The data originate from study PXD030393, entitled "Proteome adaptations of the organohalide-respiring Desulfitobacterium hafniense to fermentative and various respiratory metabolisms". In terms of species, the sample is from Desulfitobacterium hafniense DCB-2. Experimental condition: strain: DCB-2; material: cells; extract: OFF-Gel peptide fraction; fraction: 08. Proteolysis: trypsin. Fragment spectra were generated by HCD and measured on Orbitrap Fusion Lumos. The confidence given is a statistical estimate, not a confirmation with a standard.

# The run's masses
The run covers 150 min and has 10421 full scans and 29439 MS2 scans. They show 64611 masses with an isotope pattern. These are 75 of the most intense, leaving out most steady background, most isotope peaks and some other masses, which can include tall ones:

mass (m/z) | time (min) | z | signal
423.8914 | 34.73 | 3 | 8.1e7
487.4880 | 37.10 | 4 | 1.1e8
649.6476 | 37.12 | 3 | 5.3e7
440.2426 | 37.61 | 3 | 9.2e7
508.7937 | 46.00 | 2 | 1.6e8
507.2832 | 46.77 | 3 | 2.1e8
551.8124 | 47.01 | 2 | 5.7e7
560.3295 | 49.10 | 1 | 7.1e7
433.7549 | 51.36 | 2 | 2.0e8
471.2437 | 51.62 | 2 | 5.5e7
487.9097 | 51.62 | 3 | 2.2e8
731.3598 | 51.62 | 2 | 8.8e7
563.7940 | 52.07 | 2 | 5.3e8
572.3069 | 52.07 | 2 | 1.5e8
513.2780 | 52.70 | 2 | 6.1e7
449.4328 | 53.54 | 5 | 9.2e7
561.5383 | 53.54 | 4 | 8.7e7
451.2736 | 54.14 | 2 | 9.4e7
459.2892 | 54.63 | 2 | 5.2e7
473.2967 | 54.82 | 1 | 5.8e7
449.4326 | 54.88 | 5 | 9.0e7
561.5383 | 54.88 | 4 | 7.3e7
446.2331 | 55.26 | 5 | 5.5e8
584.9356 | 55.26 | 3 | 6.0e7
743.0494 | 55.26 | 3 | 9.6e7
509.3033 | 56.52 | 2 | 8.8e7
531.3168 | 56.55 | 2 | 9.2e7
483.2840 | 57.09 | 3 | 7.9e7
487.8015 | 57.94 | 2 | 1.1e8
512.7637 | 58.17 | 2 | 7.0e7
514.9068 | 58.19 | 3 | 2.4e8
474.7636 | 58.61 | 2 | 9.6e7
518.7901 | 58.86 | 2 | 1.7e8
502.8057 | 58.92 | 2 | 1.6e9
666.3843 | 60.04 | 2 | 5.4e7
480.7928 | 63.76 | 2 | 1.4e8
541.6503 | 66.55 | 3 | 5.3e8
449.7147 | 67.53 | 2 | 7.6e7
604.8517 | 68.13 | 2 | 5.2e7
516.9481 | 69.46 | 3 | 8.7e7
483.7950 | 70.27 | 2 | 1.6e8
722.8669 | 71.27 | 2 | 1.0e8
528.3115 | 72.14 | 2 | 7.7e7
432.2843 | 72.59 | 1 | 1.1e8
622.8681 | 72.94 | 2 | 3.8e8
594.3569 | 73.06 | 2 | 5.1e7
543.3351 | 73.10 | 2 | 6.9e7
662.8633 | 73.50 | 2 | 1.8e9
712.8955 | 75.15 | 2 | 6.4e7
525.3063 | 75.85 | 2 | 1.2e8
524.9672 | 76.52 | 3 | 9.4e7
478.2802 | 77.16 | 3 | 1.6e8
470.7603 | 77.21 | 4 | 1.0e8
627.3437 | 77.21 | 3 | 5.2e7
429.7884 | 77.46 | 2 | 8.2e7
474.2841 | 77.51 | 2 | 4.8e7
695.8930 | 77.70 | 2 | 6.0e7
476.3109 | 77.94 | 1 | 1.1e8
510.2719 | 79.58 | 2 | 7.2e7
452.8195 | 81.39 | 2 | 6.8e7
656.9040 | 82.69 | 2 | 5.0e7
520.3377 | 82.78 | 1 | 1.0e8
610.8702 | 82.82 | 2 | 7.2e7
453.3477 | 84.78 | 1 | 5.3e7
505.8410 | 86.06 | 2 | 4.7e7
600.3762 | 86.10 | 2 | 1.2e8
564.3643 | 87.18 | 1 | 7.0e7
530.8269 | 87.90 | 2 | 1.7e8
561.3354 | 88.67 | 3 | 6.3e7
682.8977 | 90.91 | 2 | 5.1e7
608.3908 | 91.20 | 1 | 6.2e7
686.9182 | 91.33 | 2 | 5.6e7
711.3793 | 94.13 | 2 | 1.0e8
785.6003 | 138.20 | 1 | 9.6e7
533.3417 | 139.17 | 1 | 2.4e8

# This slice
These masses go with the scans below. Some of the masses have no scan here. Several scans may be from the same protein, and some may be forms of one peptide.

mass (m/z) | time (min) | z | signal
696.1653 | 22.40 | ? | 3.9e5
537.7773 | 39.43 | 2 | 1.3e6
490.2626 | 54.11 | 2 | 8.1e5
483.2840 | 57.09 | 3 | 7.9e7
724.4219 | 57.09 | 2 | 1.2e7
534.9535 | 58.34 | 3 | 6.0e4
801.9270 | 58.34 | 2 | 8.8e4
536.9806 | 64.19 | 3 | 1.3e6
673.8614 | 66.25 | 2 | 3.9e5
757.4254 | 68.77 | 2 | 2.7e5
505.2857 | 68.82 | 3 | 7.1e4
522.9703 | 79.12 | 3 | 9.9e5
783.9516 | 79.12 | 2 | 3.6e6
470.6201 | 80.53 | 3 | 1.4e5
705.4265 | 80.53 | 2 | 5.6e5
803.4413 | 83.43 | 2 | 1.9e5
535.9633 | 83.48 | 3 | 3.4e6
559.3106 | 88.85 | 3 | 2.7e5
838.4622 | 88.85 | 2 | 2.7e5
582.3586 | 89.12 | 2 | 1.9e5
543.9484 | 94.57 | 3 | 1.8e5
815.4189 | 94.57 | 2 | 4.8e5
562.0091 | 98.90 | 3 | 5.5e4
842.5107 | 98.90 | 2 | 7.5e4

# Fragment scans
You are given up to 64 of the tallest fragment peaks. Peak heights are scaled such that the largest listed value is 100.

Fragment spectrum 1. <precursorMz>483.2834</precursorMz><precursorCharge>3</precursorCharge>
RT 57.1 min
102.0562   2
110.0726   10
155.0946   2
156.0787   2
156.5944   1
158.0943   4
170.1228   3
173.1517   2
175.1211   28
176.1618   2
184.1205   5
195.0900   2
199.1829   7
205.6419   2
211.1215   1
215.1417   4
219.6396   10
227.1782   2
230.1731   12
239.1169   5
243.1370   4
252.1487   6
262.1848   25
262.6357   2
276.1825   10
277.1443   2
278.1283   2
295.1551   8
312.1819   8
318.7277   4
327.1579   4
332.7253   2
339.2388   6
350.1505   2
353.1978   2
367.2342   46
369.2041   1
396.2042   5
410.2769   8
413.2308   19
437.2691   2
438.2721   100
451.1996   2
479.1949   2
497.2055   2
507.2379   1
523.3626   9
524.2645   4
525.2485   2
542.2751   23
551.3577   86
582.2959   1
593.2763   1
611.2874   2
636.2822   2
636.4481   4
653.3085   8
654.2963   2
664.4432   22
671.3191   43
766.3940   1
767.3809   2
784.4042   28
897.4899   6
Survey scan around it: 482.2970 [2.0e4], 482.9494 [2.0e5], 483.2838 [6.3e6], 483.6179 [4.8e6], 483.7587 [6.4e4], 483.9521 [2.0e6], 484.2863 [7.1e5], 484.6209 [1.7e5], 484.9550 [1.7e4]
Peak assignments: 175.1211 = y1 +R, 312.1819 = y2 +H, 156.5944 = y2++, 413.2308 = y3 +T, 542.2751 = y4 +E, 671.3191 = y5 +E, 784.4042 = y6 +I, 897.4899 = y7 +I, 367.2342 = b1 +(+229.16)-H, 184.1205 = b1++, 438.2721 = b2 +A, 219.6396 = b2++, 551.3577 = b3 +L, 276.1825 = b3++, 664.4432 = b4 +I, 332.7253 = b4++, 158.0943 = y1-NH3, 295.1551 = y2-NH3, 396.2042 = y3-NH3, 524.2645 = y4-H2O, 525.2485 = y4-NH3, 262.6357 = y4-H2O++, 653.3085 = y5-H2O, 654.2963 = y5-NH3, 327.1579 = y5-H2O++, 766.3940 = y6-H2O, 767.3809 = y6-NH3, 339.2388 = a1, 410.2769 = a2, 523.3626 = a3, 636.4481 = a4, 199.1829 = internal-LI-CO, 211.1215 = internal-TH-CO, 215.1417 = internal-IE-CO, 227.1782 = internal-LI, 239.1169 = internal-TH, 243.1370 = internal-IE, 497.2055 = internal-EETH, 102.0562 = imm E, 110.0726 = imm H, 230.1731 = intact tag
Candidate: (+229.16)-HALIIEETHR (prob. 0.99)
From: Formylmethanofuran dehydrogenase subunit E region (Dhaf_2992, B8FYU2)

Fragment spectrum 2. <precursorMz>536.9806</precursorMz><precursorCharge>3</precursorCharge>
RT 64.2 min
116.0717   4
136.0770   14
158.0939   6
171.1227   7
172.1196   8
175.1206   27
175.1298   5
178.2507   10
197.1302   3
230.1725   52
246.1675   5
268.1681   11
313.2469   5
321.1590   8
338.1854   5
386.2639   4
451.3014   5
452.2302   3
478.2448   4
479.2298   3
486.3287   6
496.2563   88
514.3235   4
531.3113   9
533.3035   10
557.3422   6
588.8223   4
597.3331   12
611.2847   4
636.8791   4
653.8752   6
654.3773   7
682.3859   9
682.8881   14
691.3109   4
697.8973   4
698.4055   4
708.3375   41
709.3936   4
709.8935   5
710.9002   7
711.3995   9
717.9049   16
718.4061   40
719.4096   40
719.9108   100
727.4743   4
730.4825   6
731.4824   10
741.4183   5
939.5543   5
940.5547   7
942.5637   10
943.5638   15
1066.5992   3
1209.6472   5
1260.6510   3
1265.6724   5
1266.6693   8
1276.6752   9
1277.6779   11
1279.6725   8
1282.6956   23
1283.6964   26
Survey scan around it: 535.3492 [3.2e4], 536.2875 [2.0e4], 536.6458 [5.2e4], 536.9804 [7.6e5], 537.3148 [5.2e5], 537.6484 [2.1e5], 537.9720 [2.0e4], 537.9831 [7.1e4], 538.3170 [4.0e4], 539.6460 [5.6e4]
Peak assignments: nothing assigned
Candidate: unassigned

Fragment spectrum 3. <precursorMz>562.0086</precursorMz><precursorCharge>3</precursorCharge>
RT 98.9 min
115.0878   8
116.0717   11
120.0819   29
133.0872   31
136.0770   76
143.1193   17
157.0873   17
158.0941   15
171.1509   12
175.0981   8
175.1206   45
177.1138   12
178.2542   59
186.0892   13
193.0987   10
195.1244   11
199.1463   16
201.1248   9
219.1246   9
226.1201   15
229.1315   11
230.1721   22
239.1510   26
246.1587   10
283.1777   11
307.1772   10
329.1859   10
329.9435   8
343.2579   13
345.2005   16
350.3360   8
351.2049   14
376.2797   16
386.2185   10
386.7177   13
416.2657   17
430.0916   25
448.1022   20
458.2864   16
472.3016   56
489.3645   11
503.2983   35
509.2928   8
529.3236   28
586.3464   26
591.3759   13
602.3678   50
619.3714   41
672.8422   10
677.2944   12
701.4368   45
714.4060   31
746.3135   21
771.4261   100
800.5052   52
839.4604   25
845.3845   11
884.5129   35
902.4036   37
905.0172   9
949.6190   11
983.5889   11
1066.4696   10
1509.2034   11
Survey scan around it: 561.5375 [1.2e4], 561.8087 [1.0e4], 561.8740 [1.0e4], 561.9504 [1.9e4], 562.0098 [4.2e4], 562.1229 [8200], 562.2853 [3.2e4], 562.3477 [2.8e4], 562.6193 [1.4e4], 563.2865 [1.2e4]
Peak assignments: 175.1206 = y1 +R, 246.1587 = y2 +A, 416.2657 = y4 +GL, 503.2983 = y5 +S, 602.3678 = y6 +V, 701.4368 = y7 +V, 800.5052 = y8 +V, 345.2005 = b1 +(+229.16)-D, 458.2864 = b2 +I, 529.3236 = b3 +A, 586.3464 = b4 +G, 714.4060 = b5 +Q, 771.4261 = b6 +G, 884.5129 = b7 +I, 983.5889 = b8 +V, 158.0941 = y1-NH3, 229.1315 = y2-NH3, 329.1859 = internal-SGLA, 230.1721 = intact tag
Candidate: (+229.16)-DIAGQGIVVVSGLAR (prob. 0.99)
From: DNA protecting protein DprA (Dhaf_3718, B8FRH4)

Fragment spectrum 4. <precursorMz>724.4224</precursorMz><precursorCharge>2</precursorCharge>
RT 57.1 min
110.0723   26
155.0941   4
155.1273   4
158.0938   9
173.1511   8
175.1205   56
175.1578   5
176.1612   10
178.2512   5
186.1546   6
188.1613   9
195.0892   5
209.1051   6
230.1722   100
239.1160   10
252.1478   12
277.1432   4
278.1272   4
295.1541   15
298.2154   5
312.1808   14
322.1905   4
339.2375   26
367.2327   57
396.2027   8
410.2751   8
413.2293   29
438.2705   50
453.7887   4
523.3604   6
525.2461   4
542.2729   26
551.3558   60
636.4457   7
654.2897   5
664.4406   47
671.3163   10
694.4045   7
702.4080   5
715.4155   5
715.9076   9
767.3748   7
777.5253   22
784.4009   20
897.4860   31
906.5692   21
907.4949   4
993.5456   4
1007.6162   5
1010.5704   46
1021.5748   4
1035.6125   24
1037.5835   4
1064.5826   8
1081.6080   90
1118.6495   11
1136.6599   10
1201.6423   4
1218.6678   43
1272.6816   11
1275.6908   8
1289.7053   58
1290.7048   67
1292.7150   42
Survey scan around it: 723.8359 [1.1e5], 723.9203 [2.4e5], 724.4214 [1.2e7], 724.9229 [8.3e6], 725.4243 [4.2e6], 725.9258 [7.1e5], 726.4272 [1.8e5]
Same neutral mass as scan 1, at another charge and at about the same time. Recurring here: that scan's b4, y1, y2, y3, y4, y5, y6 and y7.
Peak assignments: 175.1205 = y1 +R, 312.1808 = y2 +H, 413.2293 = y3 +T, 542.2729 = y4 +E, 671.3163 = y5 +E, 784.4009 = y6 +I, 897.4860 = y7 +I, 1010.5704 = y8 +L, 1081.6080 = y9 +A, 367.2327 = b1 +(+229.16)-H, 438.2705 = b2 +A, 551.3558 = b3 +L, 664.4406 = b4 +I, 777.5253 = b5 +I, 906.5692 = b6 +E, 453.7887 = b6++, 1035.6125 = b7 +E, 1136.6599 = b8 +T, 158.0938 = y1-NH3, 295.1541 = y2-NH3, 396.2027 = y3-NH3, 525.2461 = y4-NH3, 654.2897 = y5-NH3, 767.3748 = y6-NH3, 993.5456 = y8-NH3, 1064.5826 = y9-NH3, 1118.6495 = b8-H2O, 339.2375 = a1, 410.2751 = a2, 523.3604 = a3, 636.4457 = a4, 1007.6162 = a7, 715.4155 = p-H2O++, 715.9076 = p-NH3++, 239.1160 = internal-TH, 298.2154 = internal-ALI, 110.0723 = imm H, 230.1722 = intact tag
Candidate: (+229.16)-HALIIEETHR (prob. 0.99)
From: Formylmethanofuran dehydrogenase subunit E region (Dhaf_2992, B8FYU2)

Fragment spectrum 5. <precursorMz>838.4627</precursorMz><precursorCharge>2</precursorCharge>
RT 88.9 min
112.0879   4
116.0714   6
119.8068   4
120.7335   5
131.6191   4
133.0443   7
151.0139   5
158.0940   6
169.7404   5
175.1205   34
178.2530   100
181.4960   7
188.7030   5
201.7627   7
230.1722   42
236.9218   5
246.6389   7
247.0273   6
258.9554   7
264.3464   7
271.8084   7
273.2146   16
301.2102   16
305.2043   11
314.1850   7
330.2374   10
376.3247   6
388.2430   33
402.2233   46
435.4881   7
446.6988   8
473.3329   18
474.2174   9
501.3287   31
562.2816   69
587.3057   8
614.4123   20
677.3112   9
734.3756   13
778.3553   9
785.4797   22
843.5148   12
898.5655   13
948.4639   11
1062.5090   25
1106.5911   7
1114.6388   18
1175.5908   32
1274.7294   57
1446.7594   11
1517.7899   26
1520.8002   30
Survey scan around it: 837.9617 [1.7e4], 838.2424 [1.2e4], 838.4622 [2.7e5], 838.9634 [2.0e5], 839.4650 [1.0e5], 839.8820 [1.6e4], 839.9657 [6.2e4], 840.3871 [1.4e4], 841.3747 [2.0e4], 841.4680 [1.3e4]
Peak assignments: 175.1205 = y1 +R, 562.2816 = y5, 677.3112 = y6 +D, 778.3553 = y7 +T, 948.4639 = y9 +GI, 1062.5090 = y10 +N, 1175.5908 = y11 +I, 301.2102 = b1 +(+229.16)-A, 388.2430 = b2 +S, 501.3287 = b3 +I, 614.4123 = b4 +I, 785.4797 = b6 +NG, 898.5655 = b7 +I, 1114.6388 = b9 +TD, 158.0940 = y1-NH3, 314.1850 = y3-NH3, 474.2174 = y4-NH3, 273.2146 = a1, 473.3329 = a3, 112.0879 = imm R-NH3, 133.0443 = imm C(cam), 230.1722 = intact tag
Candidate: (+229.16)-ASIINGITDAC(+57.02)GVR (prob. 0.99)
From: Aldehyde oxidase and xanthine dehydrogenase molybdopterin binding (Dhaf_3146, B8G1B6)

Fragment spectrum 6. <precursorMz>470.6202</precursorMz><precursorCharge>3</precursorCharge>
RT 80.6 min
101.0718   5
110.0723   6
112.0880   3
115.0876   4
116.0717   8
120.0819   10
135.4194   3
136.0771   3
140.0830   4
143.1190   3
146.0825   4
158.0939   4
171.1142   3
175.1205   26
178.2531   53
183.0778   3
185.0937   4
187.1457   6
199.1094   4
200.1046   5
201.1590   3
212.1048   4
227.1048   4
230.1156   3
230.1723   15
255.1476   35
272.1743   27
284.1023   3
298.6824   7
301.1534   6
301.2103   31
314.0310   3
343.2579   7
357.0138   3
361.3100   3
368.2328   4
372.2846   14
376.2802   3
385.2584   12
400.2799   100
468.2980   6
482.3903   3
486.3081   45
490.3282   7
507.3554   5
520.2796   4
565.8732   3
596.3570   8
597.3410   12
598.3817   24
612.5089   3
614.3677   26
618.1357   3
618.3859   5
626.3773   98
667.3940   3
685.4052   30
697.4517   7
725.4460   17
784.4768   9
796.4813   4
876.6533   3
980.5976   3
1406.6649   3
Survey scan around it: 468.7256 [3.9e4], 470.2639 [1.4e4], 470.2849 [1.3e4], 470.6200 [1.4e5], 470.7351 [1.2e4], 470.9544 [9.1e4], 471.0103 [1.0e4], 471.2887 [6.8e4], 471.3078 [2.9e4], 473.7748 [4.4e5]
Peak assignments: 175.1205 = y1 +R, 272.1743 = y2 +P, 385.2584 = y3 +L, 486.3081 = y4 +T, 614.3677 = y5 +Q, 685.4052 = y6 +A, 784.4768 = y7 +V, 301.2103 = b1 +(+229.16)-A, 400.2799 = b2 +V, 626.3773 = b4 +PE, 725.4460 = b5 +V, 796.4813 = b6 +A, 158.0939 = y1-NH3, 255.1476 = y2-NH3, 368.2328 = y3-NH3, 468.2980 = y4-H2O, 596.3570 = y5-H2O, 597.3410 = y5-NH3, 298.6824 = y5-H2O++, 667.3940 = y6-H2O, 372.2846 = a2, 598.3817 = a4, 697.4517 = a5, 143.1190 = internal-VA-CO, 171.1142 = internal-VA, 199.1094 = internal-PE-CO, 200.1046 = internal-AQ, 212.1048 = internal-QT-H2O, 227.1048 = internal-PE, 230.1156 = internal-QT, 301.1534 = internal-AQT, 101.0718 = imm Q, 112.0880 = imm R-NH3, 230.1723 = intact tag
Candidate: (+229.16)-AVPEVAQTLPR (prob. 0.99)
From: DUF917 domain-containing protein (Dhaf_2201, B8FSM4)

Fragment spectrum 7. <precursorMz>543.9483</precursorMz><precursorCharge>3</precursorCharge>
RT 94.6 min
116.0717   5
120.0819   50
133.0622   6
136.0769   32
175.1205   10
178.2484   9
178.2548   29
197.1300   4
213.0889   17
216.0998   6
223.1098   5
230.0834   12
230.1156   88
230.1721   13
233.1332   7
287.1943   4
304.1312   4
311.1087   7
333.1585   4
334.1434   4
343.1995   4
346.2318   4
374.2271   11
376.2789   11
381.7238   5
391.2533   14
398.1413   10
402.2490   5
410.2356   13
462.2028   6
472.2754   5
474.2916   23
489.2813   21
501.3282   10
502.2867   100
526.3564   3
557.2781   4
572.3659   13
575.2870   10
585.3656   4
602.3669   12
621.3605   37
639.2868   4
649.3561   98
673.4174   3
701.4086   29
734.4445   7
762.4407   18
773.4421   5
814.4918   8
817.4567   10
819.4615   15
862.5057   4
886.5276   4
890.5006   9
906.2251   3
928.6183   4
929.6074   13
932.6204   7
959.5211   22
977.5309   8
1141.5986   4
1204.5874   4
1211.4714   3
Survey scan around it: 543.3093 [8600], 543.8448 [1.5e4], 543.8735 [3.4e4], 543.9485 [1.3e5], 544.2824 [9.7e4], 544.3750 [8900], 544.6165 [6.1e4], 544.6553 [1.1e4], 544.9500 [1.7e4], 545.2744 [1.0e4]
Peak assignments: 133.0622 = y1 +N, 230.1156 = y2 +P, 343.1995 = y3 +I, 287.1943 = b1 +(+229.16)-G, 374.2271 = b2 +S, 502.2867 = b3 +Q, 649.3561 = b4 +F, 762.4407 = b5 +I, 819.4615 = b6 +G, 890.5006 = b7 +A, 977.5309 = b8 +S, 213.0889 = y2-NH3, 959.5211 = b8-H2O, 346.2318 = a2, 474.2916 = a3, 621.3605 = a4, 734.4445 = a5, 862.5057 = a7, 216.0998 = internal-SQ, 311.1087 = internal-YM(+15.99), 398.1413 = internal-SYM(+15.99), 120.0819 = imm F, 136.0769 = imm Y, 230.1721 = intact tag
Candidate: (+229.16)-GSQFIGASYM(+15.99)IPN (prob. 0.99)
From: Aldehyde oxidase and xanthine dehydrogenase molybdopterin binding (Dhaf_3146, B8G1B6)

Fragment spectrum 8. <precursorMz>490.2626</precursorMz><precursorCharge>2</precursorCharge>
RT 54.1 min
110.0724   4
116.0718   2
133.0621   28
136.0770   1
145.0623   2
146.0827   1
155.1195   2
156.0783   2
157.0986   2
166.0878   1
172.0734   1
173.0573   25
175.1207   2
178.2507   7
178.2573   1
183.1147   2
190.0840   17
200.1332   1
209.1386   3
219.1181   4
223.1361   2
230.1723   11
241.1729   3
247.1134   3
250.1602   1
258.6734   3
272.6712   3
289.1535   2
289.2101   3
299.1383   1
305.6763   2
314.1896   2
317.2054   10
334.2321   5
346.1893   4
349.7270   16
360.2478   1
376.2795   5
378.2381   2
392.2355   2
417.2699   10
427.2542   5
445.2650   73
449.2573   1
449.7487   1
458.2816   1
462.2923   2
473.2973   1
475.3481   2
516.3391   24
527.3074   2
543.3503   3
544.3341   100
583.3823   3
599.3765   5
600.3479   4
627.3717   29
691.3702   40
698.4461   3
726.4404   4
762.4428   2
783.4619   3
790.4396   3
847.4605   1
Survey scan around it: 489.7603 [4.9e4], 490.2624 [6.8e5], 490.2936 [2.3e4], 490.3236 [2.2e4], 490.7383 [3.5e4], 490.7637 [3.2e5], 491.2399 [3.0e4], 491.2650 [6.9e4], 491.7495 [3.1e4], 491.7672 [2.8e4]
Peak assignments: 133.0621 = y1 +N, 190.0840 = y2 +G, 289.1535 = y3 +V, 317.2054 = b1 +(+229.16)-S, 445.2650 = b2 +Q, 544.3341 = b3 +V, 691.3702 = b4 +M(+15.99), 790.4396 = b5 +V, 847.4605 = b6 +G, 172.0734 = y2-H2O, 173.0573 = y2-NH3, 427.2542 = b2-H2O, 527.3074 = b3-NH3, 627.3717 = b4-CH4SO, 726.4404 = b5-CH4SO, 783.4619 = b6-CH4SO, 289.2101 = a1, 417.2699 = a2, 516.3391 = a3, 762.4428 = a5, 157.0986 = internal-VG, 219.1181 = internal-VM(+15.99)-CO, 247.1134 = internal-VM(+15.99), 230.1723 = intact tag
Candidate: (+229.16)-SQVM(+15.99)VGN (prob. 0.99)
From: Aldehyde oxidase and xanthine dehydrogenase molybdopterin binding (Dhaf_3146, B8G1B6)

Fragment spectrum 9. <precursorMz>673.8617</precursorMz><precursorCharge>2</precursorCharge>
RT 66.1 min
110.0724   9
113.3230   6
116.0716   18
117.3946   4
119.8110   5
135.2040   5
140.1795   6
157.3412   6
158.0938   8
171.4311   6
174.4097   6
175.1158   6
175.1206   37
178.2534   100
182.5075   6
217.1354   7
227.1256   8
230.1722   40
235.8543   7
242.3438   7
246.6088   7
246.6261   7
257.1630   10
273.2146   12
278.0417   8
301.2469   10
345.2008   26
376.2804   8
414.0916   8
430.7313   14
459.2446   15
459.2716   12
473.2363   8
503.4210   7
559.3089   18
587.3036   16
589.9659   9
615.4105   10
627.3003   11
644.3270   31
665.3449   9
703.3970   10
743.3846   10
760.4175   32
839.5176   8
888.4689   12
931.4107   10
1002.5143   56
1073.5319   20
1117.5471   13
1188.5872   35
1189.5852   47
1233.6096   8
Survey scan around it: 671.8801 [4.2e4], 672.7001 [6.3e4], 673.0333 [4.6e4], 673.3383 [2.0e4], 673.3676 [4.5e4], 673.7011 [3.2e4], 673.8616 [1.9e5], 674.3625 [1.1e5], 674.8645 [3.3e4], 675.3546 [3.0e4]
Peak assignments: 175.1206 = y1 +R, 459.2716 = y5, 703.3970 = y7 +PF, 760.4175 = y8 +G, 888.4689 = y9 +Q, 1002.5143 = y10 +N, 345.2008 = b1 +(+229.16)-D, 459.2446 = b2 +N, 587.3036 = b3 +Q, 644.3270 = b4 +G, 1073.5319 = b9, 158.0938 = y1-NH3, 257.1630 = y2-NH3, 743.3846 = y8-NH3, 627.3003 = b4-NH3, 559.3089 = a3, 665.3449 = p-NH3++, 230.1722 = intact tag
Candidate: (+229.16)-DNQGPFGGAVR (prob. 0.99)
From: Nitroreductase (Dhaf_2590, B8FVA8)

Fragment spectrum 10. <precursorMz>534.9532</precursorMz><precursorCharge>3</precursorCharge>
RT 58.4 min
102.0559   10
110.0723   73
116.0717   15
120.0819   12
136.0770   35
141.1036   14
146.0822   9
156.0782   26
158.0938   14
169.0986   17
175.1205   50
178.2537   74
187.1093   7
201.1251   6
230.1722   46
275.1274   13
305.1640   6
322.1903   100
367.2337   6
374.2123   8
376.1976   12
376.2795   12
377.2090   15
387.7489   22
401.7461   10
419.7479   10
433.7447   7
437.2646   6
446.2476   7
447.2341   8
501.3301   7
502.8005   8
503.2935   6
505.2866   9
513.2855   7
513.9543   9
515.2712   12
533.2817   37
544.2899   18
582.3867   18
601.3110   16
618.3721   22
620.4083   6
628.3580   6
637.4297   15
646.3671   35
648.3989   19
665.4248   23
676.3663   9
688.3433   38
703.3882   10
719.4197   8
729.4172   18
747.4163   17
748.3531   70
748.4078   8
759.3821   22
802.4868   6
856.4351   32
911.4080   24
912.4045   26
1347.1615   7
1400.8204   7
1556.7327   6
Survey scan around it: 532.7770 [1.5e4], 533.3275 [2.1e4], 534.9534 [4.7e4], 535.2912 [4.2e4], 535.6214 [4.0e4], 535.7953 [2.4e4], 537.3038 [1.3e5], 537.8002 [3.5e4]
Peak assignments: 175.1205 = y1 +R, 376.1976 = y4 +GGS, 447.2341 = y5 +A, 544.2899 = y6 +P, 601.3110 = y7 +G, 688.3433 = y8 +S, 759.3821 = y9 +A, 856.4351 = y10 +P, 446.2476 = b2 +(+229.16)-DT, 533.2817 = b3 +S, 646.3671 = b4 +I, 747.4163 = b5 +T, 158.0938 = y1-NH3, 515.2712 = b3-H2O, 628.3580 = b4-H2O, 505.2866 = a3, 618.3721 = a4, 719.4197 = a5, 230.1722 = intact tag
Candidate: (+229.16)-DTSITPASGPAGGSR (prob. 0.99)
From: Aldehyde oxidase and xanthine dehydrogenase molybdopterin binding (Dhaf_3146, B8G1B6)

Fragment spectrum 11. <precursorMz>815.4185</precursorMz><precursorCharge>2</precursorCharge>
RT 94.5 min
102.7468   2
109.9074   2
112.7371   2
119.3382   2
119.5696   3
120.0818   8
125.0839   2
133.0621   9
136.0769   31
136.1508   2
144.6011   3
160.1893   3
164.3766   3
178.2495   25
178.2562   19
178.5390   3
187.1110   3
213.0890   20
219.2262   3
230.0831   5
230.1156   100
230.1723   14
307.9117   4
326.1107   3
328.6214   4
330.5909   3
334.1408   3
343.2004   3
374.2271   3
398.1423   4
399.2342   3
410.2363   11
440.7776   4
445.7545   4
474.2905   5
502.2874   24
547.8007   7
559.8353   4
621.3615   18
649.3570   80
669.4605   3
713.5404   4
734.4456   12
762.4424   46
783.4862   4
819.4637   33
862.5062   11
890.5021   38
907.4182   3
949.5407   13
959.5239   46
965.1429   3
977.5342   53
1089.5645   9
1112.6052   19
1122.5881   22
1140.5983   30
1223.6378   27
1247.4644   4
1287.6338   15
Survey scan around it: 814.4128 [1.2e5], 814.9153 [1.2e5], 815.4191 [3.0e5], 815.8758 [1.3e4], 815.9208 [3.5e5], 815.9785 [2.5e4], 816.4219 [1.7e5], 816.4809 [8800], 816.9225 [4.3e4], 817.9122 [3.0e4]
The same neutral mass as scan 7, at another charge and at about the same time. Shared peaks include scan 7's b4, b5, b6, b7, b8, y1, y2 and y3.
Peak assignments: 133.0621 = y1 +N, 230.1156 = y2 +P, 343.2004 = y3 +I, 374.2271 = b2 +(+229.16)-GS, 502.2874 = b3 +Q, 649.3570 = b4 +F, 762.4424 = b5 +I, 819.4637 = b6 +G, 890.5021 = b7 +A, 977.5342 = b8 +S, 1140.5983 = b9 +Y, 1287.6338 = b10 +M(+15.99), 213.0890 = y2-NH3, 959.5239 = b8-H2O, 1122.5881 = b9-H2O, 1223.6378 = b10-CH4SO, 474.2905 = a3, 621.3615 = a4, 734.4456 = a5, 862.5062 = a7, 949.5407 = a8, 1112.6052 = a9, 398.1423 = internal-SYM(+15.99), 120.0818 = imm F, 136.0769 = imm Y, 230.1723 = intact tag
Candidate: (+229.16)-GSQFIGASYM(+15.99)IPN (prob. 0.99)
From: Aldehyde oxidase and xanthine dehydrogenase molybdopterin binding (Dhaf_3146, B8G1B6)

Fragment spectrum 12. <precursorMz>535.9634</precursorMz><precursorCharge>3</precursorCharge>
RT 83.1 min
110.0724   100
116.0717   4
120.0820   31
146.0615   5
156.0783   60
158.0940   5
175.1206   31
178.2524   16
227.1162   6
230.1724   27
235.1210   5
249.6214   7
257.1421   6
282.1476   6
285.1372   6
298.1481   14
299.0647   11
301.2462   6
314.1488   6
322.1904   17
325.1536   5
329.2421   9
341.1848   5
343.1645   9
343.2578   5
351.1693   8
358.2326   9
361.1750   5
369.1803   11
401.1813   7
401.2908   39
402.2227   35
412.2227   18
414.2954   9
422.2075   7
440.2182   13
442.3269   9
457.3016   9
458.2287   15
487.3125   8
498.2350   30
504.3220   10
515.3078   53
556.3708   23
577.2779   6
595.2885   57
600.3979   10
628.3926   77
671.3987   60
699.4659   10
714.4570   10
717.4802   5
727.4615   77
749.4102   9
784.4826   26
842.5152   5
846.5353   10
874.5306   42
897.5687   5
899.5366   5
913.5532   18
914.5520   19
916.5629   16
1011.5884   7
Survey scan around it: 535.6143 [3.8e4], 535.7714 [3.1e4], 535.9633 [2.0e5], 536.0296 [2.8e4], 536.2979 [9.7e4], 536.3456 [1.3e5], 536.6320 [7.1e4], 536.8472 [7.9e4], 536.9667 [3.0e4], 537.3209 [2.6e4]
Peak assignments: 156.0783 = y1 +H, 227.1162 = y2 +A, 314.1488 = y3 +S, 401.1813 = y4 +S, 498.2350 = y5 +P, 249.6214 = y5++, 595.2885 = y6 +P, 298.1481 = y6++, 402.2227 = b2 +(+229.16)-GD, 515.3078 = b3 +I, 628.3926 = b4 +I, 727.4615 = b5 +V, 874.5306 = b6 +F, 1011.5884 = b7 +H, 577.2779 = y6-H2O, 487.3125 = a3, 600.3979 = a4, 699.4659 = a5, 846.5353 = a6, 235.1210 = internal-HP, 257.1421 = internal-FH-CO, 282.1476 = internal-PPS, 285.1372 = internal-FH, 343.1645 = internal-PSSA, 369.1803 = internal-PPSS, 440.2182 = internal-PPSSA, 110.0724 = imm H, 120.0820 = imm F, 230.1724 = intact tag
Candidate: (+229.16)-GDIIVFHPPSSAH (prob. 0.99)
From: Signal peptidase I (Dhaf_2722, B8FWD6)

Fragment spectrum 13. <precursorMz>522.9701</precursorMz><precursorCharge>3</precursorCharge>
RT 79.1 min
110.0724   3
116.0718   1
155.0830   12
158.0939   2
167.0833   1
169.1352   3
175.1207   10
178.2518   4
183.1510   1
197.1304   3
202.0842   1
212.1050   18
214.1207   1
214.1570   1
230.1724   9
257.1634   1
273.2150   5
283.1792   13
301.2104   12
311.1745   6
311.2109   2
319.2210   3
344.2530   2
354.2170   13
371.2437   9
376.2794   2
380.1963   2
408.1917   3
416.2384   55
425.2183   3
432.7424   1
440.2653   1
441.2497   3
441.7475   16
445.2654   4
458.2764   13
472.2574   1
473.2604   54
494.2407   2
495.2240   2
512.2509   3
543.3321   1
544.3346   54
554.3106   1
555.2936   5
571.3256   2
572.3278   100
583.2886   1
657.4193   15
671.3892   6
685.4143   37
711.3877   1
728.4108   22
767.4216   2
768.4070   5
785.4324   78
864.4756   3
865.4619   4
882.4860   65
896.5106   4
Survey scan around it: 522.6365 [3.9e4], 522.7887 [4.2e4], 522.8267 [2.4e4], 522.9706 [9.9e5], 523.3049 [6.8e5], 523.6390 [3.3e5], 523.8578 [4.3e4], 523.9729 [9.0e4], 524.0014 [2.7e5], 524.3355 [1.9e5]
Peak assignments: 175.1207 = y1 +R, 371.2437 = y3 +PV, 458.2764 = y4 +S, 671.3892 = y6 +VN, 728.4108 = y7 +G, 785.4324 = y8 +G, 882.4860 = y9 +P, 441.7475 = y9++, 301.2104 = b1 +(+229.16)-A, 416.2384 = b2 +N(+0.98), 473.2604 = b3 +G, 572.3278 = b4 +V, 685.4143 = b5 +L, 896.5106 = b8 +PGG, 158.0939 = y1-NH3, 257.1634 = y2-NH3, 354.2170 = y3-NH3, 440.2653 = y4-H2O, 441.2497 = y4-NH3, 711.3877 = y7-NH3, 767.4216 = y8-H2O, 768.4070 = y8-NH3, 864.4756 = y9-H2O, 865.4619 = y9-NH3, 432.7424 = y9-H2O++, 273.2150 = a1, 445.2654 = a3, 544.3346 = a4, 657.4193 = a5, 155.0830 = internal-PG, 169.1352 = internal-PV-CO, 197.1304 = internal-PV, 202.0842 = internal-NS, 212.1050 = internal-PGG, 214.1207 = internal-VN, 311.1745 = internal-PGGV, 425.2183 = internal-PGGVN, 512.2509 = internal-PGGVNS, 230.1724 = intact tag
Candidate: (+229.16)-AN(+0.98)GVLPGGVNSPVR (prob. 0.99)
From: Glutamate-1-semialdehyde 2,1-aminomutase (hemL, B8G2L6)

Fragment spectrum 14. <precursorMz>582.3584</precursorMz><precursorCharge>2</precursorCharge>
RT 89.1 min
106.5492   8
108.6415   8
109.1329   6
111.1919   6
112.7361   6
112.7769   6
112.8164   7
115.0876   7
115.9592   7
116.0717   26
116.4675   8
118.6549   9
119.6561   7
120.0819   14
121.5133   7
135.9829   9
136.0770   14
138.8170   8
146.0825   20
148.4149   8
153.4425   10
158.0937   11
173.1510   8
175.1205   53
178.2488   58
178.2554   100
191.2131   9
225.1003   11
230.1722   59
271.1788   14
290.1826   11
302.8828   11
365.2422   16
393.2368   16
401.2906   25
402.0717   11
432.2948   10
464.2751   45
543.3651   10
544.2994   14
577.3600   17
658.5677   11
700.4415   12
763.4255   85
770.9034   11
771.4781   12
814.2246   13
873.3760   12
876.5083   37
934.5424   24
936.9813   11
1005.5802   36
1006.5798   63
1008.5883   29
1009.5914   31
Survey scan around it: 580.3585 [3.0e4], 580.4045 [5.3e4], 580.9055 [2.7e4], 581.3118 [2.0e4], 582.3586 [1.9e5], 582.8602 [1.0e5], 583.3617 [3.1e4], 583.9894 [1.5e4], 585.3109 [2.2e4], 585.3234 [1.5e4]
Peak assignments: 175.1205 = y1 +R, 401.2906 = y3 +II, 700.4415 = y6 +IGE, 771.4781 = y7 +A, 393.2368 = b1 +(+229.16)-Y, 464.2751 = b2 +A, 577.3600 = b3 +I, 763.4255 = b5 +GE, 876.5083 = b6 +I, 158.0937 = y1-NH3, 271.1788 = y2-NH3, 365.2422 = a1, 136.0770 = imm Y, 230.1722 = intact tag
Candidate: (+229.16)-YAIGEIIR (prob. 0.98)
From: Type I restriction enzyme endonuclease subunit (Dhaf_3955, B8FSI0)

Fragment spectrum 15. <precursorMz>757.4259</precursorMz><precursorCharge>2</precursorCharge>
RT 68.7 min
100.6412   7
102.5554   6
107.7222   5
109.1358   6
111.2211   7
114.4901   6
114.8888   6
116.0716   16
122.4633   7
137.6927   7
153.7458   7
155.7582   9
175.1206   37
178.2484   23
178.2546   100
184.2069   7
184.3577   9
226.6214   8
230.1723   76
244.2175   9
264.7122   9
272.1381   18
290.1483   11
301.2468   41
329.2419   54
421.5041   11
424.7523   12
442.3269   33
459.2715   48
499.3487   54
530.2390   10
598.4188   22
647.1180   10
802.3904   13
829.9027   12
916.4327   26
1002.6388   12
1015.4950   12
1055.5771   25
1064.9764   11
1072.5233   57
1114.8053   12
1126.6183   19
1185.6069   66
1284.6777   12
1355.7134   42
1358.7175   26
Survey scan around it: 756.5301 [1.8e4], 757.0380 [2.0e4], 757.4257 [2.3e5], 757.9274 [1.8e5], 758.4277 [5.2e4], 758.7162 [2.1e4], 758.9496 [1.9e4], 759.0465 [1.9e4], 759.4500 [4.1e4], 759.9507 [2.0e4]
Peak assignments: 175.1206 = y1 +R, 459.2715 = y4 +AVN, 802.3904 = y8, 916.4327 = y10 +GG, 1015.4950 = y11 +V, 1072.5233 = y12 +G, 1185.6069 = y13 +I, 329.2419 = b1 +(+229.16)-V, 442.3269 = b2 +I, 499.3487 = b3 +G, 598.4188 = b4 +V, 1055.5771 = b10, 1126.6183 = b11 +A, 272.1381 = y2-NH3, 301.2468 = a1, 230.1723 = intact tag
Candidate: (+229.16)-VIGVGGGGNN(+0.98)AVNR (prob. 0.98)
From: Cell division protein FtsZ (ftsZ, B8FT51)

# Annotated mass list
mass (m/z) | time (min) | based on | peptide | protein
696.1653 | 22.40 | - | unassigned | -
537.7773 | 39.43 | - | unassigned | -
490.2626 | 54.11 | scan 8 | (+229.16)-SQVM(+15.99)VGN | Aldehyde oxidase and xanthine dehydrogenase molybdopterin binding (B8G1B6)
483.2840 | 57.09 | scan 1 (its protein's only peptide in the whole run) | (+229.16)-HALIIEETHR | Formylmethanofuran dehydrogenase subunit E region (B8FYU2) (rests on one peptide)
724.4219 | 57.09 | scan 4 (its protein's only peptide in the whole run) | (+229.16)-HALIIEETHR | Formylmethanofuran dehydrogenase subunit E region (B8FYU2) (rests on one peptide)
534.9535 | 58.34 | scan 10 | (+229.16)-DTSITPASGPAGGSR | Aldehyde oxidase and xanthine dehydrogenase molybdopterin binding (B8G1B6)
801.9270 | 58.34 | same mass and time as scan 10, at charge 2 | (+229.16)-DTSITPASGPAGGSR | Aldehyde oxidase and xanthine dehydrogenase molybdopterin binding (B8G1B6)
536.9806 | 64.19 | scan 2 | unassigned | -
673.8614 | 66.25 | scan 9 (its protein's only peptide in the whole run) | (+229.16)-DNQGPFGGAVR | Nitroreductase (B8FVA8) (rests on one peptide)
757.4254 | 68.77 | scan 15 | (+229.16)-VIGVGGGGNN(+0.98)AVNR | ftsZ
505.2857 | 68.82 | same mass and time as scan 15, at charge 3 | (+229.16)-VIGVGGGGNN(+0.98)AVNR | ftsZ
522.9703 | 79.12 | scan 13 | (+229.16)-AN(+0.98)GVLPGGVNSPVR | hemL
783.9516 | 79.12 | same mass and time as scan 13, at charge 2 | (+229.16)-AN(+0.98)GVLPGGVNSPVR | hemL
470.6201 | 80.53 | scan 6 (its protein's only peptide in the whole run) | (+229.16)-AVPEVAQTLPR | DUF917 domain-containing protein (B8FSM4) (rests on one peptide)
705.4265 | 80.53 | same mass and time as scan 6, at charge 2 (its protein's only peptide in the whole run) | (+229.16)-AVPEVAQTLPR | DUF917 domain-containing protein (B8FSM4) (rests on one peptide)
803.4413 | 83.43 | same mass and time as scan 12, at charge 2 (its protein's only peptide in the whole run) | (+229.16)-GDIIVFHPPSSAH | Signal peptidase I (B8FWD6) (rests on one peptide)
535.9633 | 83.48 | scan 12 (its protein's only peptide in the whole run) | (+229.16)-GDIIVFHPPSSAH | Signal peptidase I (B8FWD6) (rests on one peptide)
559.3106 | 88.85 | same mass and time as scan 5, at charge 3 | (+229.16)-ASIINGITDAC(+57.02)GVR | Aldehyde oxidase and xanthine dehydrogenase molybdopterin binding (B8G1B6)
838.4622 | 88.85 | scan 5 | (+229.16)-ASIINGITDAC(+57.02)GVR | Aldehyde oxidase and xanthine dehydrogenase molybdopterin binding (B8G1B6)
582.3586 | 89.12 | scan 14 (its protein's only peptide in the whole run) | (+229.16)-YAIGEIIR | Type I restriction enzyme endonuclease subunit (B8FSI0) (rests on one peptide)
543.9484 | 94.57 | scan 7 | (+229.16)-GSQFIGASYM(+15.99)IPN | Aldehyde oxidase and xanthine dehydrogenase molybdopterin binding (B8G1B6)
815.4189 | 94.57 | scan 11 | (+229.16)-GSQFIGASYM(+15.99)IPN | Aldehyde oxidase and xanthine dehydrogenase molybdopterin binding (B8G1B6)
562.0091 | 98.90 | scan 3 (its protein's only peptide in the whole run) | (+229.16)-DIAGQGIVVVSGLAR | DNA protecting protein DprA (B8FRH4) (rests on one peptide)
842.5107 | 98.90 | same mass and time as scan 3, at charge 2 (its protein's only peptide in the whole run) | (+229.16)-DIAGQGIVVVSGLAR | DNA protecting protein DprA (B8FRH4) (rests on one peptide)

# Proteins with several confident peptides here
- Scans 5, 7, 8, 10 and 11: 4 peptides of Aldehyde oxidase and xanthine dehydrogenase molybdopterin binding (Dhaf_3146, B8G1B6). These scans cover residues 503-515, 685-706 and 878-891 of its 910 residues.